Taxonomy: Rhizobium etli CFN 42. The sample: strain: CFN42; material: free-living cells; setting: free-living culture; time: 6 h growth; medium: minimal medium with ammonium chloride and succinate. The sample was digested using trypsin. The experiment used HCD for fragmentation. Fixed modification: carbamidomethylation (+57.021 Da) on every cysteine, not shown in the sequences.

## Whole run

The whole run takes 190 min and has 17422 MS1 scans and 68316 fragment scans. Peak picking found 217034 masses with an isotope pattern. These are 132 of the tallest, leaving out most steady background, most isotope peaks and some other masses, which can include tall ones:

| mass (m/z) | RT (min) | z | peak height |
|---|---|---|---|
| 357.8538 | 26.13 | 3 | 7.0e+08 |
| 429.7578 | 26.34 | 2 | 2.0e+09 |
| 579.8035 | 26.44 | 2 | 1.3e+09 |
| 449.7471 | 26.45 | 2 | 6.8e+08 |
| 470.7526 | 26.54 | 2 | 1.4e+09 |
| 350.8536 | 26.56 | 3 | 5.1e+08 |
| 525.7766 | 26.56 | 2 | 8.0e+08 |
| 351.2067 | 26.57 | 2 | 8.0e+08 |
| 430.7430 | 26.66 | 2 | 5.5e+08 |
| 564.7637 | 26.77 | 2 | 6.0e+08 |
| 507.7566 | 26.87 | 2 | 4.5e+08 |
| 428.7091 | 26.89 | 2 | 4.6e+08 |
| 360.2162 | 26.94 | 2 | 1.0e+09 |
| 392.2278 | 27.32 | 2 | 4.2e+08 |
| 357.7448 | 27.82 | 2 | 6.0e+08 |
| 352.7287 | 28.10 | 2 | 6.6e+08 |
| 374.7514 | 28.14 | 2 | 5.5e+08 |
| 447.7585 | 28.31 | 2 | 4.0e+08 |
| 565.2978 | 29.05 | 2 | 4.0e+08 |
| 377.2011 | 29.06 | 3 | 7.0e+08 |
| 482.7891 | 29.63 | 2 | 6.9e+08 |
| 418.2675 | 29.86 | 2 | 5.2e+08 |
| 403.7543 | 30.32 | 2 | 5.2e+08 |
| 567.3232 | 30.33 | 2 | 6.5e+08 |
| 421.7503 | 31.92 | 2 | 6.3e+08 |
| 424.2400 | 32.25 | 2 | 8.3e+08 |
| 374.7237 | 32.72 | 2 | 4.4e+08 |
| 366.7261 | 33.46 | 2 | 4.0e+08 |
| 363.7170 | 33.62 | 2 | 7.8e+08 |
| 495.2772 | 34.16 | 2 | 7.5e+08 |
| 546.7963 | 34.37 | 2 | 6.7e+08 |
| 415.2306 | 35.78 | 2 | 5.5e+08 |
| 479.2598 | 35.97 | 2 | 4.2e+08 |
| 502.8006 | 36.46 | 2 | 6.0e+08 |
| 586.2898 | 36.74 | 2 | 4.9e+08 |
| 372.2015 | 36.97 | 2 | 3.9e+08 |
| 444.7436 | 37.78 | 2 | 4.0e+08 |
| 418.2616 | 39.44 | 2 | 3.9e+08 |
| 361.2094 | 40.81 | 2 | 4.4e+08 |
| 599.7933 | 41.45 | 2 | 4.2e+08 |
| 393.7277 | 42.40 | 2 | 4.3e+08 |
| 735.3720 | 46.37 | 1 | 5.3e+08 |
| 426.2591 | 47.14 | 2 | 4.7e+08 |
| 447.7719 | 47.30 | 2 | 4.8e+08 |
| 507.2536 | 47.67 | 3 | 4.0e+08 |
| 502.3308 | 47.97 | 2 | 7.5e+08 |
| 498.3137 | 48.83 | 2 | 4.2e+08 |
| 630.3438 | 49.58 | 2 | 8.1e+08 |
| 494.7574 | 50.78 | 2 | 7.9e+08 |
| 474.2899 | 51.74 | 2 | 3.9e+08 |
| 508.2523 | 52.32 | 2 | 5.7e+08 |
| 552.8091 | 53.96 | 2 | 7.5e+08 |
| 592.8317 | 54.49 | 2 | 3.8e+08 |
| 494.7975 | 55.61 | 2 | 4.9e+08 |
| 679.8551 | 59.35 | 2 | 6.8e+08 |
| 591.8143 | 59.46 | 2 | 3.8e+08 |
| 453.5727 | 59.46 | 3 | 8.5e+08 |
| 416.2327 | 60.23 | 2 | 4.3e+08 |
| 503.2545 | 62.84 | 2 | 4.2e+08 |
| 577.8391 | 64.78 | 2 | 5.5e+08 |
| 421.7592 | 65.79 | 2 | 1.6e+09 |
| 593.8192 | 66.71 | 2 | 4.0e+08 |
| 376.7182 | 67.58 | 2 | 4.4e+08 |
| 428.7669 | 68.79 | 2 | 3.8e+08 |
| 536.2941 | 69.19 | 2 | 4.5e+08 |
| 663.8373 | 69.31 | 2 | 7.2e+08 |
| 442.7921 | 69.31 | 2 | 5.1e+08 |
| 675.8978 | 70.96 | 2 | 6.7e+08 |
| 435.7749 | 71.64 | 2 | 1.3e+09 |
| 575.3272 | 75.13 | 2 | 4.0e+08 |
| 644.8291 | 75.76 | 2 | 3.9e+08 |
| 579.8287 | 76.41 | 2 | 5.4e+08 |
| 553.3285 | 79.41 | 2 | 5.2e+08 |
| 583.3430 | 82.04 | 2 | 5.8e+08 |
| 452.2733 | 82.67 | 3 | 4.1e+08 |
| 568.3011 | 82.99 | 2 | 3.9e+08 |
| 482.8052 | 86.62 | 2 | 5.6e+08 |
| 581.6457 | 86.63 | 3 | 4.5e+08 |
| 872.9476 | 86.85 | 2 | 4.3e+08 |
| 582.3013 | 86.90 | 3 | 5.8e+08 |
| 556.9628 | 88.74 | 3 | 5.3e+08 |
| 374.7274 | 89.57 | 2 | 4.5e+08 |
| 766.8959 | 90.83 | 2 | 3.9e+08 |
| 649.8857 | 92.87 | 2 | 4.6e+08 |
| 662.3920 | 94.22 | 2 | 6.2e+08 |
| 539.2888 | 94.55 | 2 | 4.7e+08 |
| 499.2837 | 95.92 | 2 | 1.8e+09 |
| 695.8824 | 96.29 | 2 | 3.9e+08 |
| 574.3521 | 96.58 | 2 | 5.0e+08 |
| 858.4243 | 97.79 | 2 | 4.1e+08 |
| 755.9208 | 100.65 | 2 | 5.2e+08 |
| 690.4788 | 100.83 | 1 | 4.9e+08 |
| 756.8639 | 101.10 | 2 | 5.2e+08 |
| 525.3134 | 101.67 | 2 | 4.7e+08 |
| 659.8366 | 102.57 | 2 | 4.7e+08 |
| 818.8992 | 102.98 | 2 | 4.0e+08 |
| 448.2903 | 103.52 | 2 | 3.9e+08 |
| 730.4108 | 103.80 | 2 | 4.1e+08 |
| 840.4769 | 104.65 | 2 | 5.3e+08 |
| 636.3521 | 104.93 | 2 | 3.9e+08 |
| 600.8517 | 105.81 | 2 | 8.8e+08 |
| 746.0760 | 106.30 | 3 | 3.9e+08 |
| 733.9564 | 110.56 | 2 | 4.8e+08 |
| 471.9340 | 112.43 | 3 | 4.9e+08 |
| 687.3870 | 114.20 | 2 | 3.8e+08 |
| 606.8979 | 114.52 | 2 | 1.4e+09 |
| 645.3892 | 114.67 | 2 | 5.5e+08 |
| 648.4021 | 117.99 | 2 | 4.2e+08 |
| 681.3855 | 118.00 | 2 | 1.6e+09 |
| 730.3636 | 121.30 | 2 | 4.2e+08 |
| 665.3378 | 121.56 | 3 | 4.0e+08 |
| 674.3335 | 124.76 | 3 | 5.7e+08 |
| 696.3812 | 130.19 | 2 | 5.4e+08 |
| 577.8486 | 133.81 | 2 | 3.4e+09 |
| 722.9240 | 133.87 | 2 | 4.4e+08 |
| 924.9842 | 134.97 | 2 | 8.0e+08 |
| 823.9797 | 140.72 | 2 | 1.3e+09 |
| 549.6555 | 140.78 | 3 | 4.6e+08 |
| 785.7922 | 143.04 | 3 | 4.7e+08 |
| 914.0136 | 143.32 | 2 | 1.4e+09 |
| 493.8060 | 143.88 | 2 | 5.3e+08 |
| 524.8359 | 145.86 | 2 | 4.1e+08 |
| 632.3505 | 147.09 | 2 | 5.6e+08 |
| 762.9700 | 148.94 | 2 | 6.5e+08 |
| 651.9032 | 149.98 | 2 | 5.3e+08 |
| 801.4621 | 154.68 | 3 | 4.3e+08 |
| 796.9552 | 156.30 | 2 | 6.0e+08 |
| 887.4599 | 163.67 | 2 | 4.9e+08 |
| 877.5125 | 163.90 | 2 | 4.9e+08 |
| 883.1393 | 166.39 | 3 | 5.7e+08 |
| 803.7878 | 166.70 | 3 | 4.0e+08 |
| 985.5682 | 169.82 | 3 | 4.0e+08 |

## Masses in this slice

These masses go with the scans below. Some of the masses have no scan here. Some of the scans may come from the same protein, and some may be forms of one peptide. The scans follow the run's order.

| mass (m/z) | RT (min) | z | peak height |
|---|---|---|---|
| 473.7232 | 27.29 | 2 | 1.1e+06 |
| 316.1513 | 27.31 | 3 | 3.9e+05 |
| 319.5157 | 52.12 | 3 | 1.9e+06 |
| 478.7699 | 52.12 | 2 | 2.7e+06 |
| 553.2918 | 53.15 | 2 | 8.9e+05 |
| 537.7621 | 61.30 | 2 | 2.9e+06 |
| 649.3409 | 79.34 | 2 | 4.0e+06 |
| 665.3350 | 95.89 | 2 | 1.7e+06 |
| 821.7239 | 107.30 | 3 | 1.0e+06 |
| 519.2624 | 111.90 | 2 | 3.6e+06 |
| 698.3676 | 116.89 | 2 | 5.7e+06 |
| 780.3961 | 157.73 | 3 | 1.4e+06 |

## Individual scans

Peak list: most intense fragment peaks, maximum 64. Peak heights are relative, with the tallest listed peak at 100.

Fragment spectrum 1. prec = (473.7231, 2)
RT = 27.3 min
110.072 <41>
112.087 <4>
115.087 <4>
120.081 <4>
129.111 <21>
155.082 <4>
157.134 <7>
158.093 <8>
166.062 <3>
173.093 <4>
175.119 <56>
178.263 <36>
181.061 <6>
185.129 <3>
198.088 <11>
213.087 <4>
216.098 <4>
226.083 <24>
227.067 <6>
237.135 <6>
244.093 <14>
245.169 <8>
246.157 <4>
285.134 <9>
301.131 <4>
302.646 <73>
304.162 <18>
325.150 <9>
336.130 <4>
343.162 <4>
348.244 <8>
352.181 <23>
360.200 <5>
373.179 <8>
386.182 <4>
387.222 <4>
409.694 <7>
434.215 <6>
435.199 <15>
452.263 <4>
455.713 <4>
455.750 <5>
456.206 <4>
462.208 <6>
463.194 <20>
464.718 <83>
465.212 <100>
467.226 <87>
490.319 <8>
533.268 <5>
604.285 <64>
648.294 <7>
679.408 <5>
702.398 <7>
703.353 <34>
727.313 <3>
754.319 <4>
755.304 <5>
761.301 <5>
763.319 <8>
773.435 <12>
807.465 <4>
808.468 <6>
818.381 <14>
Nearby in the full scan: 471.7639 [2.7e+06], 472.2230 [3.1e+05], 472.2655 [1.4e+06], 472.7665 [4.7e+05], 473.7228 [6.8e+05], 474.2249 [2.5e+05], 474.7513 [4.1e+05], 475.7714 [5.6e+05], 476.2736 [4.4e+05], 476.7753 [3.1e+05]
Rank 1: QDVHYER
Reliability: very strong
Alternative assignments: none close
Peak assignments:
110.072 <41> Imm-H
112.087 <4> Imm-R-NH3
115.087 <4> unknown
120.081 <4> unknown
129.111 <21> unknown
155.082 <4> unknown
157.134 <7> unknown
158.093 <8> y1-NH3
166.062 <3> unknown
173.093 <4> unknown
175.119 <56> y1
178.263 <36> unknown
181.061 <6> unknown
185.129 <3> unknown
198.088 <11> unknown
213.087 <4> unknown
216.098 <4> a2
226.083 <24> b2-H2O
227.067 <6> b2-NH3
237.135 <6> int VH
244.093 <14> b2
245.169 <8> unknown
246.157 <4> unknown
285.134 <9> unknown
301.131 <4> int HY
302.646 <73> y4++
304.162 <18> y2
325.150 <9> b3-H2O
336.130 <4> unknown
343.162 <4> b3
348.244 <8> unknown
352.181 <23> y5++
360.200 <5> unknown
373.179 <8> unknown
386.182 <4> unknown
387.222 <4> unknown
409.694 <7> y6++
434.215 <6> unknown
435.199 <15> unknown
452.263 <4> unknown
455.713 <4> unknown
455.750 <5> unknown
456.206 <4> unknown
462.208 <6> b4-H2O
463.194 <20> b4-NH3
464.718 <83> precursor-H2O++
465.212 <100> precursor-NH3++
467.226 <87> y3
490.319 <8> unknown
533.268 <5> unknown
604.285 <64> y4
648.294 <7> unknown
679.408 <5> unknown
702.398 <7> unknown
703.353 <34> y5
727.313 <3> unknown
754.319 <4> b6-H2O
755.304 <5> b6-NH3
761.301 <5> unknown
763.319 <8> unknown
773.435 <12> unknown
807.465 <4> unknown
808.468 <6> unknown
818.381 <14> y6

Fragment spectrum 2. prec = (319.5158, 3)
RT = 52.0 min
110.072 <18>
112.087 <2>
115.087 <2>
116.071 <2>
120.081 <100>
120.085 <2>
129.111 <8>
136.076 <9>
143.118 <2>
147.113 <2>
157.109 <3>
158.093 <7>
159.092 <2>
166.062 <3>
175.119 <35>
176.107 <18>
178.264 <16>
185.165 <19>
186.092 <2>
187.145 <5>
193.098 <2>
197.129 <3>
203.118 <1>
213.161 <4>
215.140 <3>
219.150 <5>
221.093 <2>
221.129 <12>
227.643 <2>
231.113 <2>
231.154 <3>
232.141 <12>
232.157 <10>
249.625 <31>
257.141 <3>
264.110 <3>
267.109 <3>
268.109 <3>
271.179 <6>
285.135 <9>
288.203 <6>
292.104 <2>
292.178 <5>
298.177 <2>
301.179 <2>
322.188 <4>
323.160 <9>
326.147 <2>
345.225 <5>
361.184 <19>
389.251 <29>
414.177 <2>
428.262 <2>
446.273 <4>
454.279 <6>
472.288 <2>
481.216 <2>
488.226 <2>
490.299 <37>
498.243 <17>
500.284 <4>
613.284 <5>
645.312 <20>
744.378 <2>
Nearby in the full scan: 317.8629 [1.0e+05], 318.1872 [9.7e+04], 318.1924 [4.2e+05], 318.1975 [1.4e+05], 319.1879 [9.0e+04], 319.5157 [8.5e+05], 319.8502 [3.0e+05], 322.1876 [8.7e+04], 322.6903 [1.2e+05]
Rank 1: VLVFHEGR
Reliability: very strong
Alternative assignments: none close
Peak assignments:
110.072 <18> Imm-H
112.087 <2> Imm-R-NH3
115.087 <2> unknown
116.071 <2> unknown
120.081 <100> Imm-F
120.085 <2> unknown
129.111 <8> unknown
136.076 <9> unknown
143.118 <2> unknown
147.113 <2> unknown
157.109 <3> y1-H2O
158.093 <7> y1-NH3
159.092 <2> unknown
166.062 <3> unknown
175.119 <35> y1
176.107 <18> unknown
178.264 <16> unknown
185.165 <19> a2
186.092 <2> unknown
187.145 <5> unknown
193.098 <2> unknown
197.129 <3> unknown
203.118 <1> unknown
213.161 <4> b2
215.140 <3> unknown
219.150 <5> unknown
221.093 <2> unknown
221.129 <12> unknown
227.643 <2> unknown
231.113 <2> unknown
231.154 <3> unknown
232.141 <12> y2
232.157 <10> unknown
249.625 <31> y4++
257.141 <3> int FH-CO
264.110 <3> unknown
267.109 <3> int HE
268.109 <3> unknown
271.179 <6> unknown
285.135 <9> int FH
288.203 <6> unknown
292.104 <2> unknown
292.178 <5> unknown
298.177 <2> unknown
301.179 <2> unknown
322.188 <4> unknown
323.160 <9> y5++
326.147 <2> unknown
345.225 <5> unknown
361.184 <19> y3
389.251 <29> unknown
414.177 <2> int FHE
428.262 <2> unknown
446.273 <4> unknown
454.279 <6> unknown
472.288 <2> unknown
481.216 <2> y4-NH3
488.226 <2> unknown
490.299 <37> unknown
498.243 <17> y4
500.284 <4> unknown
613.284 <5> unknown
645.312 <20> y5
744.378 <2> y6

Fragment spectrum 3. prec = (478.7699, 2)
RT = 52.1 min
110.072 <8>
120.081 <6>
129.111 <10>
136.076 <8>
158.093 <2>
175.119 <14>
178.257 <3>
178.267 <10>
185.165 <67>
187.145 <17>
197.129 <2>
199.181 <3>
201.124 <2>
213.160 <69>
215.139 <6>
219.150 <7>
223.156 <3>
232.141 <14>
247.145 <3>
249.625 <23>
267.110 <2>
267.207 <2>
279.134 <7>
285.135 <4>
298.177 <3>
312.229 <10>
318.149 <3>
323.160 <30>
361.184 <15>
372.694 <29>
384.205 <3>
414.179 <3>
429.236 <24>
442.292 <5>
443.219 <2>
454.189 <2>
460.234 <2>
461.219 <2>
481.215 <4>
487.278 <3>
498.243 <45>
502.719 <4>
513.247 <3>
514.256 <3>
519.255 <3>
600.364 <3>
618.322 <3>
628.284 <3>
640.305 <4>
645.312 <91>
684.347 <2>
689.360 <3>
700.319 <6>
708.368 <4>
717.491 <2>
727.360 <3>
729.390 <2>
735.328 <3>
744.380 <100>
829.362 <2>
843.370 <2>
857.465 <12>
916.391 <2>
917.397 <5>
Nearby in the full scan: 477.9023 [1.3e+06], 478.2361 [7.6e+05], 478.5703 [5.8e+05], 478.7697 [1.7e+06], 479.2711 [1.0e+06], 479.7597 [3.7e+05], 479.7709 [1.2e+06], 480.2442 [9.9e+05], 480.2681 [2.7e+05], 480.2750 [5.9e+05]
Same neutral mass as scan 2, in a different charge state and at about the same time. Recurring here: scan 2's y1, y2, y3, y4, y4++, y5, y5++ and y6.
Rank 1: VLVFHEGR
Reliability: very strong
Alternative assignments: none close
Peak assignments:
110.072 <8> Imm-H
120.081 <6> Imm-F
129.111 <10> unknown
136.076 <8> unknown
158.093 <2> y1-NH3
175.119 <14> y1
178.257 <3> unknown
178.267 <10> unknown
185.165 <67> a2
187.145 <17> unknown
197.129 <2> unknown
199.181 <3> unknown
201.124 <2> unknown
213.160 <69> b2
215.139 <6> unknown
219.150 <7> int VF-CO
223.156 <3> unknown
232.141 <14> y2
247.145 <3> int VF
249.625 <23> y4++
267.110 <2> int HE
267.207 <2> unknown
279.134 <7> unknown
285.135 <4> int FH
298.177 <3> unknown
312.229 <10> b3
318.149 <3> unknown
323.160 <30> y5++
361.184 <15> y3
372.694 <29> y6++
384.205 <3> int VFH
414.179 <3> int FHE
429.236 <24> y7++
442.292 <5> unknown
443.219 <2> unknown
454.189 <2> unknown
460.234 <2> unknown
461.219 <2> unknown
481.215 <4> y4-NH3
487.278 <3> unknown
498.243 <45> y4
502.719 <4> unknown
513.247 <3> int VFHE
514.256 <3> unknown
519.255 <3> unknown
600.364 <3> unknown
618.322 <3> unknown
628.284 <3> y5-NH3
640.305 <4> unknown
645.312 <91> y5
684.347 <2> unknown
689.360 <3> unknown
700.319 <6> unknown
708.368 <4> unknown
717.491 <2> unknown
727.360 <3> y6-NH3
729.390 <2> unknown
735.328 <3> unknown
744.380 <100> y6
829.362 <2> unknown
843.370 <2> unknown
857.465 <12> y7
916.391 <2> unknown
917.397 <5> unknown

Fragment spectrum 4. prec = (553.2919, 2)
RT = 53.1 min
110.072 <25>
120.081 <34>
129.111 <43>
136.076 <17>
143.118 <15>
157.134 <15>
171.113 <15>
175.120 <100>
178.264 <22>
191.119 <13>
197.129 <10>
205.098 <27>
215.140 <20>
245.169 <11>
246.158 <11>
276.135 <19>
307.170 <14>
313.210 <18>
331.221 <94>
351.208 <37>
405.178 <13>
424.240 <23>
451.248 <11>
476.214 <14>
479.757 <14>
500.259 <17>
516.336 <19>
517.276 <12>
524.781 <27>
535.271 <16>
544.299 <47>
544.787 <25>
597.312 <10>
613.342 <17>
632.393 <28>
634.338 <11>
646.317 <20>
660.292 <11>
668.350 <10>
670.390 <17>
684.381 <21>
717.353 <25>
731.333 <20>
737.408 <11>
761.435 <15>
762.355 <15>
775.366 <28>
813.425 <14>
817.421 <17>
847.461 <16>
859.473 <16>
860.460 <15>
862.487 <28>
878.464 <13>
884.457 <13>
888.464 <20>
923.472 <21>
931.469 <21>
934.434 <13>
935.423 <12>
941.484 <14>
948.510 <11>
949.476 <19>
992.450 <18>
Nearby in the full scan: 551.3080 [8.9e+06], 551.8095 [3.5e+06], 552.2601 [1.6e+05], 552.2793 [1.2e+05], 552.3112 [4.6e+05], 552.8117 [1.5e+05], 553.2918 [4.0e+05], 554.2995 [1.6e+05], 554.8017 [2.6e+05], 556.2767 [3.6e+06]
Rank 1: FGAEALADRR
Reliability: very strong
Alternative assignments: none close
Peak assignments:
110.072 <25> unknown
120.081 <34> Imm-F
129.111 <43> unknown
136.076 <17> unknown
143.118 <15> unknown
157.134 <15> unknown
171.113 <15> unknown
175.120 <100> y1
178.264 <22> unknown
191.119 <13> unknown
197.129 <10> unknown
205.098 <27> b2
215.140 <20> unknown
245.169 <11> unknown
246.158 <11> unknown
276.135 <19> b3
307.170 <14> unknown
313.210 <18> y2-H2O
331.221 <94> y2
351.208 <37> y6++
405.178 <13> b4
424.240 <23> unknown
451.248 <11> y8++
476.214 <14> b5
479.757 <14> y9++
500.259 <17> y4-NH3
516.336 <19> unknown
517.276 <12> unknown
524.781 <27> unknown
535.271 <16> unknown
544.299 <47> unknown
544.787 <25> unknown
597.312 <10> unknown
613.342 <17> y5-NH3
632.393 <28> unknown
634.338 <11> unknown
646.317 <20> unknown
660.292 <11> unknown
668.350 <10> unknown
670.390 <17> unknown
684.381 <21> y6-NH3
717.353 <25> unknown
731.333 <20> unknown
737.408 <11> unknown
761.435 <15> unknown
762.355 <15> unknown
775.366 <28> b8
813.425 <14> y7-NH3
817.421 <17> unknown
847.461 <16> unknown
859.473 <16> unknown
860.460 <15> unknown
862.487 <28> unknown
878.464 <13> unknown
884.457 <13> y8-NH3
888.464 <20> unknown
923.472 <21> unknown
931.469 <21> b9
934.434 <13> unknown
935.423 <12> unknown
941.484 <14> y9-NH3
948.510 <11> unknown
949.476 <19> unknown
992.450 <18> unknown

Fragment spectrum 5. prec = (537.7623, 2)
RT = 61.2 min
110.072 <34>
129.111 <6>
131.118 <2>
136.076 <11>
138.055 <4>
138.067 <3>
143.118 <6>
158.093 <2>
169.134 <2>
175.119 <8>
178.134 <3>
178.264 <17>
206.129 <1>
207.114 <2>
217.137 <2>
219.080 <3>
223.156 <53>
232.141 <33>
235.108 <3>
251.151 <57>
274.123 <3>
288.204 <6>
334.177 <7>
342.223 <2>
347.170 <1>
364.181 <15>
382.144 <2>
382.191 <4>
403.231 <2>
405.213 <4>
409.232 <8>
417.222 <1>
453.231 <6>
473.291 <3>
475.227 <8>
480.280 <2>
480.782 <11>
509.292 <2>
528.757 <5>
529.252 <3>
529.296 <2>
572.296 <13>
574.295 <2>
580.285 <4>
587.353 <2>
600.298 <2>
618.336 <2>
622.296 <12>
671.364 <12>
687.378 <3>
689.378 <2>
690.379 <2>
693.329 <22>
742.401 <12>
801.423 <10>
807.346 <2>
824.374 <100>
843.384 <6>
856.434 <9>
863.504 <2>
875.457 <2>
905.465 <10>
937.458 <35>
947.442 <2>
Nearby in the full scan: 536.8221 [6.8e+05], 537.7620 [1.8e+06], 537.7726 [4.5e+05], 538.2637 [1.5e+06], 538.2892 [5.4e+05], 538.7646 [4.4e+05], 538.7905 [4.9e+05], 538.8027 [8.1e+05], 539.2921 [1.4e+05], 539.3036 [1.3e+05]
Rank 1: HLMAFGADGR
Reliability: very strong
Alternative assignments: none close
Peak assignments:
110.072 <34> Imm-H
129.111 <6> unknown
131.118 <2> unknown
136.076 <11> unknown
138.055 <4> unknown
138.067 <3> unknown
143.118 <6> unknown
158.093 <2> y1-NH3
169.134 <2> unknown
175.119 <8> y1
178.134 <3> unknown
178.264 <17> unknown
206.129 <1> unknown
207.114 <2> unknown
217.137 <2> unknown
219.080 <3> unknown
223.156 <53> a2
232.141 <33> y2
235.108 <3> unknown
251.151 <57> b2
274.123 <3> unknown
288.204 <6> unknown
334.177 <7> unknown
342.223 <2> unknown
347.170 <1> y3
364.181 <15> b3-H2O
382.144 <2> unknown
382.191 <4> b3
403.231 <2> unknown
405.213 <4> unknown
409.232 <8> unknown
417.222 <1> unknown
453.231 <6> b4
473.291 <3> unknown
475.227 <8> y5
480.280 <2> unknown
480.782 <11> unknown
509.292 <2> unknown
528.757 <5> precursor-H2O++
529.252 <3> precursor-NH3++
529.296 <2> unknown
572.296 <13> unknown
574.295 <2> unknown
580.285 <4> unknown
587.353 <2> unknown
600.298 <2> b5
618.336 <2> unknown
622.296 <12> y6
671.364 <12> unknown
687.378 <3> unknown
689.378 <2> unknown
690.379 <2> unknown
693.329 <22> y7
742.401 <12> unknown
801.423 <10> unknown
807.346 <2> y8-NH3
824.374 <100> y8
843.384 <6> b8
856.434 <9> unknown
863.504 <2> unknown
875.457 <2> unknown
905.465 <10> unknown
937.458 <35> y9
947.442 <2> unknown
Likely co-fragmented peptide: GIYAVYPHR [z=2] - b3 334.18, b4 405.21, y3 409.23, y4 572.30, y5 671.36, y6 742.40, y7 905.47

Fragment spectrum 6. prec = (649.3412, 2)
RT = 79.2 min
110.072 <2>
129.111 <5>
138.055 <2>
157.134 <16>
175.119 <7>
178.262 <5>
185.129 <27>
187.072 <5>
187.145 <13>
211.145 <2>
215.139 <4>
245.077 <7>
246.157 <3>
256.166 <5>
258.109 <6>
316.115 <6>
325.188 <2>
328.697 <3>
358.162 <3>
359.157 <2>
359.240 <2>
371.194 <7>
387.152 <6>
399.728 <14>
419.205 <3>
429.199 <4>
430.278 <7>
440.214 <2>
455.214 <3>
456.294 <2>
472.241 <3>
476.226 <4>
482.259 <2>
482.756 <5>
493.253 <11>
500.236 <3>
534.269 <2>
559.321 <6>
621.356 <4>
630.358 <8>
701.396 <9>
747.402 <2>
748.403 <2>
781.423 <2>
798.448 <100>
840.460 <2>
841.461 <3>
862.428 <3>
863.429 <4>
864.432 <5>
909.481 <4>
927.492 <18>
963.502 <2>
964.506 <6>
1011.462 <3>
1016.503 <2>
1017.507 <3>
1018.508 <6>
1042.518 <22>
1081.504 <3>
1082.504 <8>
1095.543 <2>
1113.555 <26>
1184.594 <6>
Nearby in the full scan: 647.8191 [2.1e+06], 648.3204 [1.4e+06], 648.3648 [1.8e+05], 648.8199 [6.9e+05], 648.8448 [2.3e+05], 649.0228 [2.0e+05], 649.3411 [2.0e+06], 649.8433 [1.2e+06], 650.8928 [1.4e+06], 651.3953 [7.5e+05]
Rank 1: LAADEPAAEAIAR
Reliability: very strong
Alternative assignments: none close
Peak assignments:
110.072 <2> unknown
129.111 <5> unknown
138.055 <2> unknown
157.134 <16> a2
175.119 <7> y1
178.262 <5> unknown
185.129 <27> b2
187.072 <5> int AD
187.145 <13> unknown
211.145 <2> unknown
215.139 <4> unknown
245.077 <7> int DE
246.157 <3> y2
256.166 <5> b3
258.109 <6> int AAD
316.115 <6> int ADE
325.188 <2> unknown
328.697 <3> unknown
358.162 <3> unknown
359.157 <2> unknown
359.240 <2> y3
371.194 <7> b4
387.152 <6> int AADE
399.728 <14> y8++
419.205 <3> unknown
429.199 <4> unknown
430.278 <7> y4
440.214 <2> int PAAEA
455.214 <3> unknown
456.294 <2> unknown
472.241 <3> a5
476.226 <4> unknown
482.259 <2> unknown
482.756 <5> unknown
493.253 <11> unknown
500.236 <3> b5
534.269 <2> unknown
559.321 <6> y5
621.356 <4> unknown
630.358 <8> y6
701.396 <9> y7
747.402 <2> unknown
748.403 <2> unknown
781.423 <2> y8-NH3
798.448 <100> y8
840.460 <2> unknown
841.461 <3> unknown
862.428 <3> unknown
863.429 <4> unknown
864.432 <5> unknown
909.481 <4> y9-H2O
927.492 <18> y9
963.502 <2> unknown
964.506 <6> unknown
1011.462 <3> unknown
1016.503 <2> unknown
1017.507 <3> unknown
1018.508 <6> unknown
1042.518 <22> y10
1081.504 <3> unknown
1082.504 <8> unknown
1095.543 <2> y11-H2O
1113.555 <26> y11
1184.594 <6> y12

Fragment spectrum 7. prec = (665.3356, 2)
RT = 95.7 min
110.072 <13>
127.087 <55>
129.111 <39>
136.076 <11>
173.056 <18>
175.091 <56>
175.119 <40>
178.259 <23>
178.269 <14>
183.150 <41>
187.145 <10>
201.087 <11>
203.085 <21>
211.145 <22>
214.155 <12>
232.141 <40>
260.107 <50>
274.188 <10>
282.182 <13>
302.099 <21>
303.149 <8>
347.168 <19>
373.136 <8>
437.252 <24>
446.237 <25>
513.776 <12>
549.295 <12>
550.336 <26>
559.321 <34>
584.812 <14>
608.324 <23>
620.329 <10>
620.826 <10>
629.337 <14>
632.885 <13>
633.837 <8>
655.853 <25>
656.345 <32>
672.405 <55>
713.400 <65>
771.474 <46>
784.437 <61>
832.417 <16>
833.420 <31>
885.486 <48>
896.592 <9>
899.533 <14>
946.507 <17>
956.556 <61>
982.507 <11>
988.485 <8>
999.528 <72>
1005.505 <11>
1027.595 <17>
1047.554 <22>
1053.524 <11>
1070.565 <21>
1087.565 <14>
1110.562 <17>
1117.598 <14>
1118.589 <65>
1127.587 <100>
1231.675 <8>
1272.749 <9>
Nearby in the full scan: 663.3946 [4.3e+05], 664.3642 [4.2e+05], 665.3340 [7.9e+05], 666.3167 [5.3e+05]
Rank 1: AMGANTAYIYVR
Reliability: very strong
Alternative assignments: none close
Peak assignments:
110.072 <13> unknown
127.087 <55> unknown
129.111 <39> unknown
136.076 <11> Imm-Y
173.056 <18> unknown
175.091 <56> a2
175.119 <40> y1
178.259 <23> unknown
178.269 <14> unknown
183.150 <41> unknown
187.145 <10> unknown
201.087 <11> unknown
203.085 <21> b2
211.145 <22> unknown
214.155 <12> unknown
232.141 <40> unknown
260.107 <50> b3
274.188 <10> y2
282.182 <13> unknown
302.099 <21> unknown
303.149 <8> unknown
347.168 <19> unknown
373.136 <8> unknown
437.252 <24> y3
446.237 <25> unknown
513.776 <12> unknown
549.295 <12> unknown
550.336 <26> y4
559.321 <34> unknown
584.812 <14> unknown
608.324 <23> unknown
620.329 <10> unknown
620.826 <10> unknown
629.337 <14> unknown
632.885 <13> unknown
633.837 <8> unknown
655.853 <25> unknown
656.345 <32> unknown
672.405 <55> unknown
713.400 <65> y5
771.474 <46> unknown
784.437 <61> y6
832.417 <16> unknown
833.420 <31> unknown
885.486 <48> y7
896.592 <9> unknown
899.533 <14> unknown
946.507 <17> unknown
956.556 <61> unknown
982.507 <11> y8-NH3
988.485 <8> unknown
999.528 <72> y8
1005.505 <11> unknown
1027.595 <17> unknown
1047.554 <22> unknown
1053.524 <11> unknown
1070.565 <21> y9
1087.565 <14> unknown
1110.562 <17> y10-NH3
1117.598 <14> unknown
1118.589 <65> unknown
1127.587 <100> y10
1231.675 <8> unknown
1272.749 <9> unknown

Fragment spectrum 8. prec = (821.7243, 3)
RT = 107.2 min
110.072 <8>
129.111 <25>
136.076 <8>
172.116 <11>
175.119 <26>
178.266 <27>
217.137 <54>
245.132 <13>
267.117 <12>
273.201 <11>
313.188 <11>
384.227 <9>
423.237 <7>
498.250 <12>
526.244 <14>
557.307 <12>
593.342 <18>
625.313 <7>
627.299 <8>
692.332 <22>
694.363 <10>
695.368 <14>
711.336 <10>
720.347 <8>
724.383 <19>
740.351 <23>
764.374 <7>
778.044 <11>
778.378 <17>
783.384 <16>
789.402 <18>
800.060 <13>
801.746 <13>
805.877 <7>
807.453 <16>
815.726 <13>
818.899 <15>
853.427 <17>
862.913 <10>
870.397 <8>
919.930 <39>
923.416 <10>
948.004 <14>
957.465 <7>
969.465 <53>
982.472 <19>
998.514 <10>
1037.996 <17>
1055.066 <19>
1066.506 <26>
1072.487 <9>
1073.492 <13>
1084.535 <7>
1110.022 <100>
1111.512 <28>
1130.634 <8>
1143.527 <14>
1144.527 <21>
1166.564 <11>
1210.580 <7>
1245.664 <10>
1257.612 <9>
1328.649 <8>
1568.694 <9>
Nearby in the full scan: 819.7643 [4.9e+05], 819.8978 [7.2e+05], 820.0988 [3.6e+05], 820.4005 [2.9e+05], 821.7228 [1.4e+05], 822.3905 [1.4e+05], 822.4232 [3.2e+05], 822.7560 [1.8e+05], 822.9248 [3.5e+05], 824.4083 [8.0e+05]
Rank 1: MLSGHVNRPCTVEEEMGITFR
Reliability: very strong
Alternative assignments: none close
Peak assignments:
110.072 <8> Imm-H
129.111 <25> unknown
136.076 <8> unknown
172.116 <11> unknown
175.119 <26> y1
178.266 <27> unknown
217.137 <54> a2
245.132 <13> b2
267.117 <12> unknown
273.201 <11> unknown
313.188 <11> unknown
384.227 <9> unknown
423.237 <7> y3
498.250 <12> a5
526.244 <14> b5
557.307 <12> unknown
593.342 <18> y5
625.313 <7> b6
627.299 <8> b11++
692.332 <22> unknown
694.363 <10> unknown
695.368 <14> unknown
711.336 <10> y18+++
720.347 <8> unknown
724.383 <19> y6
740.351 <23> y19+++
764.374 <7> unknown
778.044 <11> y20+++
778.378 <17> y20+++ isotope
783.384 <16> unknown
789.402 <18> unknown
800.060 <13> unknown
801.746 <13> unknown
805.877 <7> b14++
807.453 <16> unknown
815.726 <13> precursor-H2O+++
818.899 <15> unknown
853.427 <17> y7
862.913 <10> y14++
870.397 <8> b15++
919.930 <39> y15++
923.416 <10> unknown
948.004 <14> unknown
957.465 <7> unknown
969.465 <53> y16++
982.472 <19> y8
998.514 <10> unknown
1037.996 <17> y17++
1055.066 <19> unknown
1066.506 <26> y18++
1072.487 <9> unknown
1073.492 <13> unknown
1084.535 <7> unknown
1110.022 <100> y19++
1111.512 <28> y9
1130.634 <8> unknown
1143.527 <14> unknown
1144.527 <21> unknown
1166.564 <11> y20++
1210.580 <7> y10
1245.664 <10> unknown
1257.612 <9> unknown
1328.649 <8> unknown
1568.694 <9> unknown

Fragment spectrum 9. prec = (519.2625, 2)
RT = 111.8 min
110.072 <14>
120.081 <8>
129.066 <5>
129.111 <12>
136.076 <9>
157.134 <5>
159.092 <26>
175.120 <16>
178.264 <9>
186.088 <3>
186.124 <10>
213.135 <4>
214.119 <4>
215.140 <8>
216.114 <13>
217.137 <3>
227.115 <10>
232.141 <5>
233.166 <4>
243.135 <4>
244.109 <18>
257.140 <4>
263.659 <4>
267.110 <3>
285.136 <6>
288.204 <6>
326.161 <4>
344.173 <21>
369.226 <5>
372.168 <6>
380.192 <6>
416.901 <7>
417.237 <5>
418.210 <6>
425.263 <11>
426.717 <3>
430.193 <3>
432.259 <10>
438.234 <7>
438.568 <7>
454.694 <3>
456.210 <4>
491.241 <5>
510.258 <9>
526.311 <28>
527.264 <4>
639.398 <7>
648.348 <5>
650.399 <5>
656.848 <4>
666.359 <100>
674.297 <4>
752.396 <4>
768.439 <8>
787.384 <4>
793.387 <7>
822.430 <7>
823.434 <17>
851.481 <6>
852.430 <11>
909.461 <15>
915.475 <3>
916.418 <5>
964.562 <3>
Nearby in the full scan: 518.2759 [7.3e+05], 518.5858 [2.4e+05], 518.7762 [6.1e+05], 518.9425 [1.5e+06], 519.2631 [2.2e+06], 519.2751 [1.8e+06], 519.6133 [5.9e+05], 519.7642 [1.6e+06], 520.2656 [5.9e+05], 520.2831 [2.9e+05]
Rank 1: GAGWFSSIGR
Reliability: very strong
Alternative assignments: none close
Peak assignments:
110.072 <14> unknown
120.081 <8> Imm-F
129.066 <5> b2
129.111 <12> unknown
136.076 <9> unknown
157.134 <5> unknown
159.092 <26> Imm-W
175.120 <16> y1
178.264 <9> unknown
186.088 <3> b3
186.124 <10> unknown
213.135 <4> unknown
214.119 <4> unknown
215.140 <8> unknown
216.114 <13> unknown
217.137 <3> unknown
227.115 <10> unknown
232.141 <5> y2
233.166 <4> unknown
243.135 <4> unknown
244.109 <18> unknown
257.140 <4> unknown
263.659 <4> unknown
267.110 <3> unknown
285.136 <6> unknown
288.204 <6> unknown
326.161 <4> unknown
344.173 <21> a4
369.226 <5> unknown
372.168 <6> b4
380.192 <6> unknown
416.901 <7> unknown
417.237 <5> unknown
418.210 <6> y7-NH3++
425.263 <11> unknown
426.717 <3> unknown
430.193 <3> unknown
432.259 <10> y4
438.234 <7> unknown
438.568 <7> unknown
454.694 <3> unknown
456.210 <4> unknown
491.241 <5> unknown
510.258 <9> precursor-H2O++
526.311 <28> unknown
527.264 <4> unknown
639.398 <7> unknown
648.348 <5> y6-H2O
650.399 <5> unknown
656.848 <4> unknown
666.359 <100> y6
674.297 <4> unknown
752.396 <4> unknown
768.439 <8> unknown
787.384 <4> unknown
793.387 <7> unknown
822.430 <7> unknown
823.434 <17> unknown
851.481 <6> unknown
852.430 <11> unknown
909.461 <15> y8
915.475 <3> unknown
916.418 <5> unknown
964.562 <3> unknown

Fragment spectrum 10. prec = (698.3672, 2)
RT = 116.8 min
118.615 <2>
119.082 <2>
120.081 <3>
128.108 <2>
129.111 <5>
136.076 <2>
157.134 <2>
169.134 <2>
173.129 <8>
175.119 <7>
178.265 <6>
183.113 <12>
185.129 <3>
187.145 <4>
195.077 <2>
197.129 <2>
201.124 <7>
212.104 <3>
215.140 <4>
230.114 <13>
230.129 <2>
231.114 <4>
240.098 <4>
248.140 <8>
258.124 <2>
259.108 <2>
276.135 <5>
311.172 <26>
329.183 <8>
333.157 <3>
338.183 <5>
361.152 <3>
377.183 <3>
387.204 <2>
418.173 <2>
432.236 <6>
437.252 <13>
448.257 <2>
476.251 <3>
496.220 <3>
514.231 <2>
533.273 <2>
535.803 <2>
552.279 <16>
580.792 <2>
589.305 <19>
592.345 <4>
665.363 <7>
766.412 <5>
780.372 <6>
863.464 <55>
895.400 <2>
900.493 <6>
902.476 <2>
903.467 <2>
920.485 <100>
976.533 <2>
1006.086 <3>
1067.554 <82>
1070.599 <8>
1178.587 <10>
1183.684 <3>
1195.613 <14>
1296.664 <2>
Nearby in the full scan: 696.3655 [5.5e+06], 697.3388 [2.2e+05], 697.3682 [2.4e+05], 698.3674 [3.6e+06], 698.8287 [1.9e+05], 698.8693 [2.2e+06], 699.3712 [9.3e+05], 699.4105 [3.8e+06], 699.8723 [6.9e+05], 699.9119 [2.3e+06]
Rank 1: VTQFGPTIDVYR
Reliability: very strong
Alternative assignments: none close
Peak assignments:
118.615 <2> unknown
119.082 <2> unknown
120.081 <3> Imm-F
128.108 <2> unknown
129.111 <5> unknown
136.076 <2> Imm-Y
157.134 <2> unknown
169.134 <2> unknown
173.129 <8> a2
175.119 <7> y1
178.265 <6> unknown
183.113 <12> b2-H2O
185.129 <3> unknown
187.145 <4> int TI-CO
195.077 <2> unknown
197.129 <2> int TI-H2O
201.124 <7> b2
212.104 <3> int TQ-H2O
215.140 <4> int TI
230.114 <13> int TQ
230.129 <2> unknown
231.114 <4> unknown
240.098 <4> unknown
248.140 <8> int QF-CO
258.124 <2> unknown
259.108 <2> unknown
276.135 <5> int QF
311.172 <26> b3-H2O
329.183 <8> b3
333.157 <3> int QFG
338.183 <5> y2
361.152 <3> unknown
377.183 <3> int TQF
387.204 <2> unknown
418.173 <2> unknown
432.236 <6> y7++
437.252 <13> y3
448.257 <2> a4
476.251 <3> b4
496.220 <3> unknown
514.231 <2> unknown
533.273 <2> b5
535.803 <2> unknown
552.279 <16> y4
580.792 <2> unknown
589.305 <19> y10-H2O++
592.345 <4> unknown
665.363 <7> y5
766.412 <5> y6
780.372 <6> unknown
863.464 <55> y7
895.400 <2> unknown
900.493 <6> unknown
902.476 <2> y8-H2O
903.467 <2> y8-NH3
920.485 <100> y8
976.533 <2> unknown
1006.086 <3> unknown
1067.554 <82> y9
1070.599 <8> unknown
1178.587 <10> y10-NH3
1183.684 <3> unknown
1195.613 <14> y10
1296.664 <2> y11

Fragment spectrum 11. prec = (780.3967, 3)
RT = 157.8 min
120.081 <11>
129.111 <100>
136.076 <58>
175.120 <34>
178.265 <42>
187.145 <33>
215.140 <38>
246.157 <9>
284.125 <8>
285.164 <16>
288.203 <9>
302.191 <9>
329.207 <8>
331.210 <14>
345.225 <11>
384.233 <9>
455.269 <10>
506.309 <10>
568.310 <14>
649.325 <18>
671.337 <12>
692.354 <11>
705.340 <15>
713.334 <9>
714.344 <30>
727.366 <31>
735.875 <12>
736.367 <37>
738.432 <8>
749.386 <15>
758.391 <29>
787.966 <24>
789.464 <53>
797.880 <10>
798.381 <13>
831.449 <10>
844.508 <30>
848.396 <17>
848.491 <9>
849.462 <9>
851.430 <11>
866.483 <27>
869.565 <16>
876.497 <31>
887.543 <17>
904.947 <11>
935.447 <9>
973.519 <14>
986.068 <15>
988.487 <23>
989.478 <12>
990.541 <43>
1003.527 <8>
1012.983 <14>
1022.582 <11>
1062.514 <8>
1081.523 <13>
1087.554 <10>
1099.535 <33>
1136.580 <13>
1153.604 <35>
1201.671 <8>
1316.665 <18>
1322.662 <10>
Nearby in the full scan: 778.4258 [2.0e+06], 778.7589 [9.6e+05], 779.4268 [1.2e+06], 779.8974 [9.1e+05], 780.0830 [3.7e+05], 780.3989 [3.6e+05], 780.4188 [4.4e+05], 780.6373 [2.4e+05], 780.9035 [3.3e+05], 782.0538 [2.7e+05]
Rank 1: TLVSEITGSESFVHLEYDGVR selected as M+1
Reliability: strong
Alternative assignments: none close
Peak assignments:
120.081 <11> Imm-F
129.111 <100> unknown
136.076 <58> Imm-Y
175.120 <34> y1
178.265 <42> unknown
187.145 <33> a2
215.140 <38> b2
246.157 <9> unknown
284.125 <8> unknown
285.164 <16> unknown
288.203 <9> unknown
302.191 <9> unknown
329.207 <8> unknown
331.210 <14> y3
345.225 <11> unknown
384.233 <9> unknown
455.269 <10> unknown
506.309 <10> unknown
568.310 <14> unknown
649.325 <18> unknown
671.337 <12> unknown
692.354 <11> unknown
705.340 <15> unknown
713.334 <9> unknown
714.344 <30> unknown
727.366 <31> unknown
735.875 <12> unknown
736.367 <37> unknown
738.432 <8> unknown
749.386 <15> unknown
758.391 <29> unknown
787.966 <24> unknown
789.464 <53> unknown
797.880 <10> y14++
798.381 <13> y14++ isotope
831.449 <10> unknown
844.508 <30> unknown
848.396 <17> y15++
848.491 <9> unknown
849.462 <9> unknown
851.430 <11> y7
866.483 <27> unknown
869.565 <16> unknown
876.497 <31> unknown
887.543 <17> unknown
904.947 <11> y16++
935.447 <9> unknown
973.519 <14> unknown
986.068 <15> unknown
988.487 <23> y8
989.478 <12> unknown
990.541 <43> unknown
1003.527 <8> unknown
1012.983 <14> y18++
1022.582 <11> unknown
1062.514 <8> y19++
1081.523 <13> unknown
1087.554 <10> y9
1099.535 <33> unknown
1136.580 <13> unknown
1153.604 <35> unknown
1201.671 <8> unknown
1316.665 <18> unknown
1322.662 <10> unknown

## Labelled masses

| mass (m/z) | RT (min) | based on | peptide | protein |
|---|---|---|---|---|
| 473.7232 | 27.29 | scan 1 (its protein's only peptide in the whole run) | QDVHYER | Probable multidrug efflux transporter, permease protein (Q2K430) (rests on one peptide) |
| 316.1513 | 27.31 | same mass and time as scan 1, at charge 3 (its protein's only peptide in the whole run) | QDVHYER | Probable multidrug efflux transporter, permease protein (Q2K430) (rests on one peptide) |
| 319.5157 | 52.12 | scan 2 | VLVFHEGR | bioM |
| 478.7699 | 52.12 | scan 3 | VLVFHEGR | bioM |
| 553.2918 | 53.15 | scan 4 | FGAEALADRR | bioM |
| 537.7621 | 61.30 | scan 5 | HLMAFGADGR | Probable sugar ABC transporter, ATP-binding protein (Q2K1V0) |
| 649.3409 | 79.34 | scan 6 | LAADEPAAEAIAR | bioM |
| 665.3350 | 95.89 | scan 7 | AMGANTAYIYVR | nuoF1 |
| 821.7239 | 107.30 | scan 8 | MLSGHVNRPCTVEEEMGITFR | nuoF1 |
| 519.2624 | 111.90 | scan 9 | GAGWFSSIGR | nuoF1 |
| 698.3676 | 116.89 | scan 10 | VTQFGPTIDVYR | Probable sugar ABC transporter, ATP-binding protein (Q2K1V0) |
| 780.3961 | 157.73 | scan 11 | TLVSEITGSESFVHLEYDGVR selected as M+1 | Probable sugar ABC transporter, ATP-binding protein (Q2K1V0) |

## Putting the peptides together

- Scans 2, 3, 4 and 6: 3 peptides of Biotin transport ATP-binding protein BioM (bioM, Q2KBP5). These scans cover residues 120-129 and 198-218 of its 224 residues.
- Scans 5, 10 and 11: 3 peptides of Probable sugar ABC transporter, ATP-binding protein (RHE_PB00020, Q2K1V0). These scans cover residues 210-221, 296-316 and 341-350 of its 364 residues.
- Scans 7, 8 and 9: 3 peptides of NADH-quinone oxidoreductase subunit F (nuoF1, Q2K9S8). These scans cover residues 115-126, 224-233 and 243-263 of its 434 residues.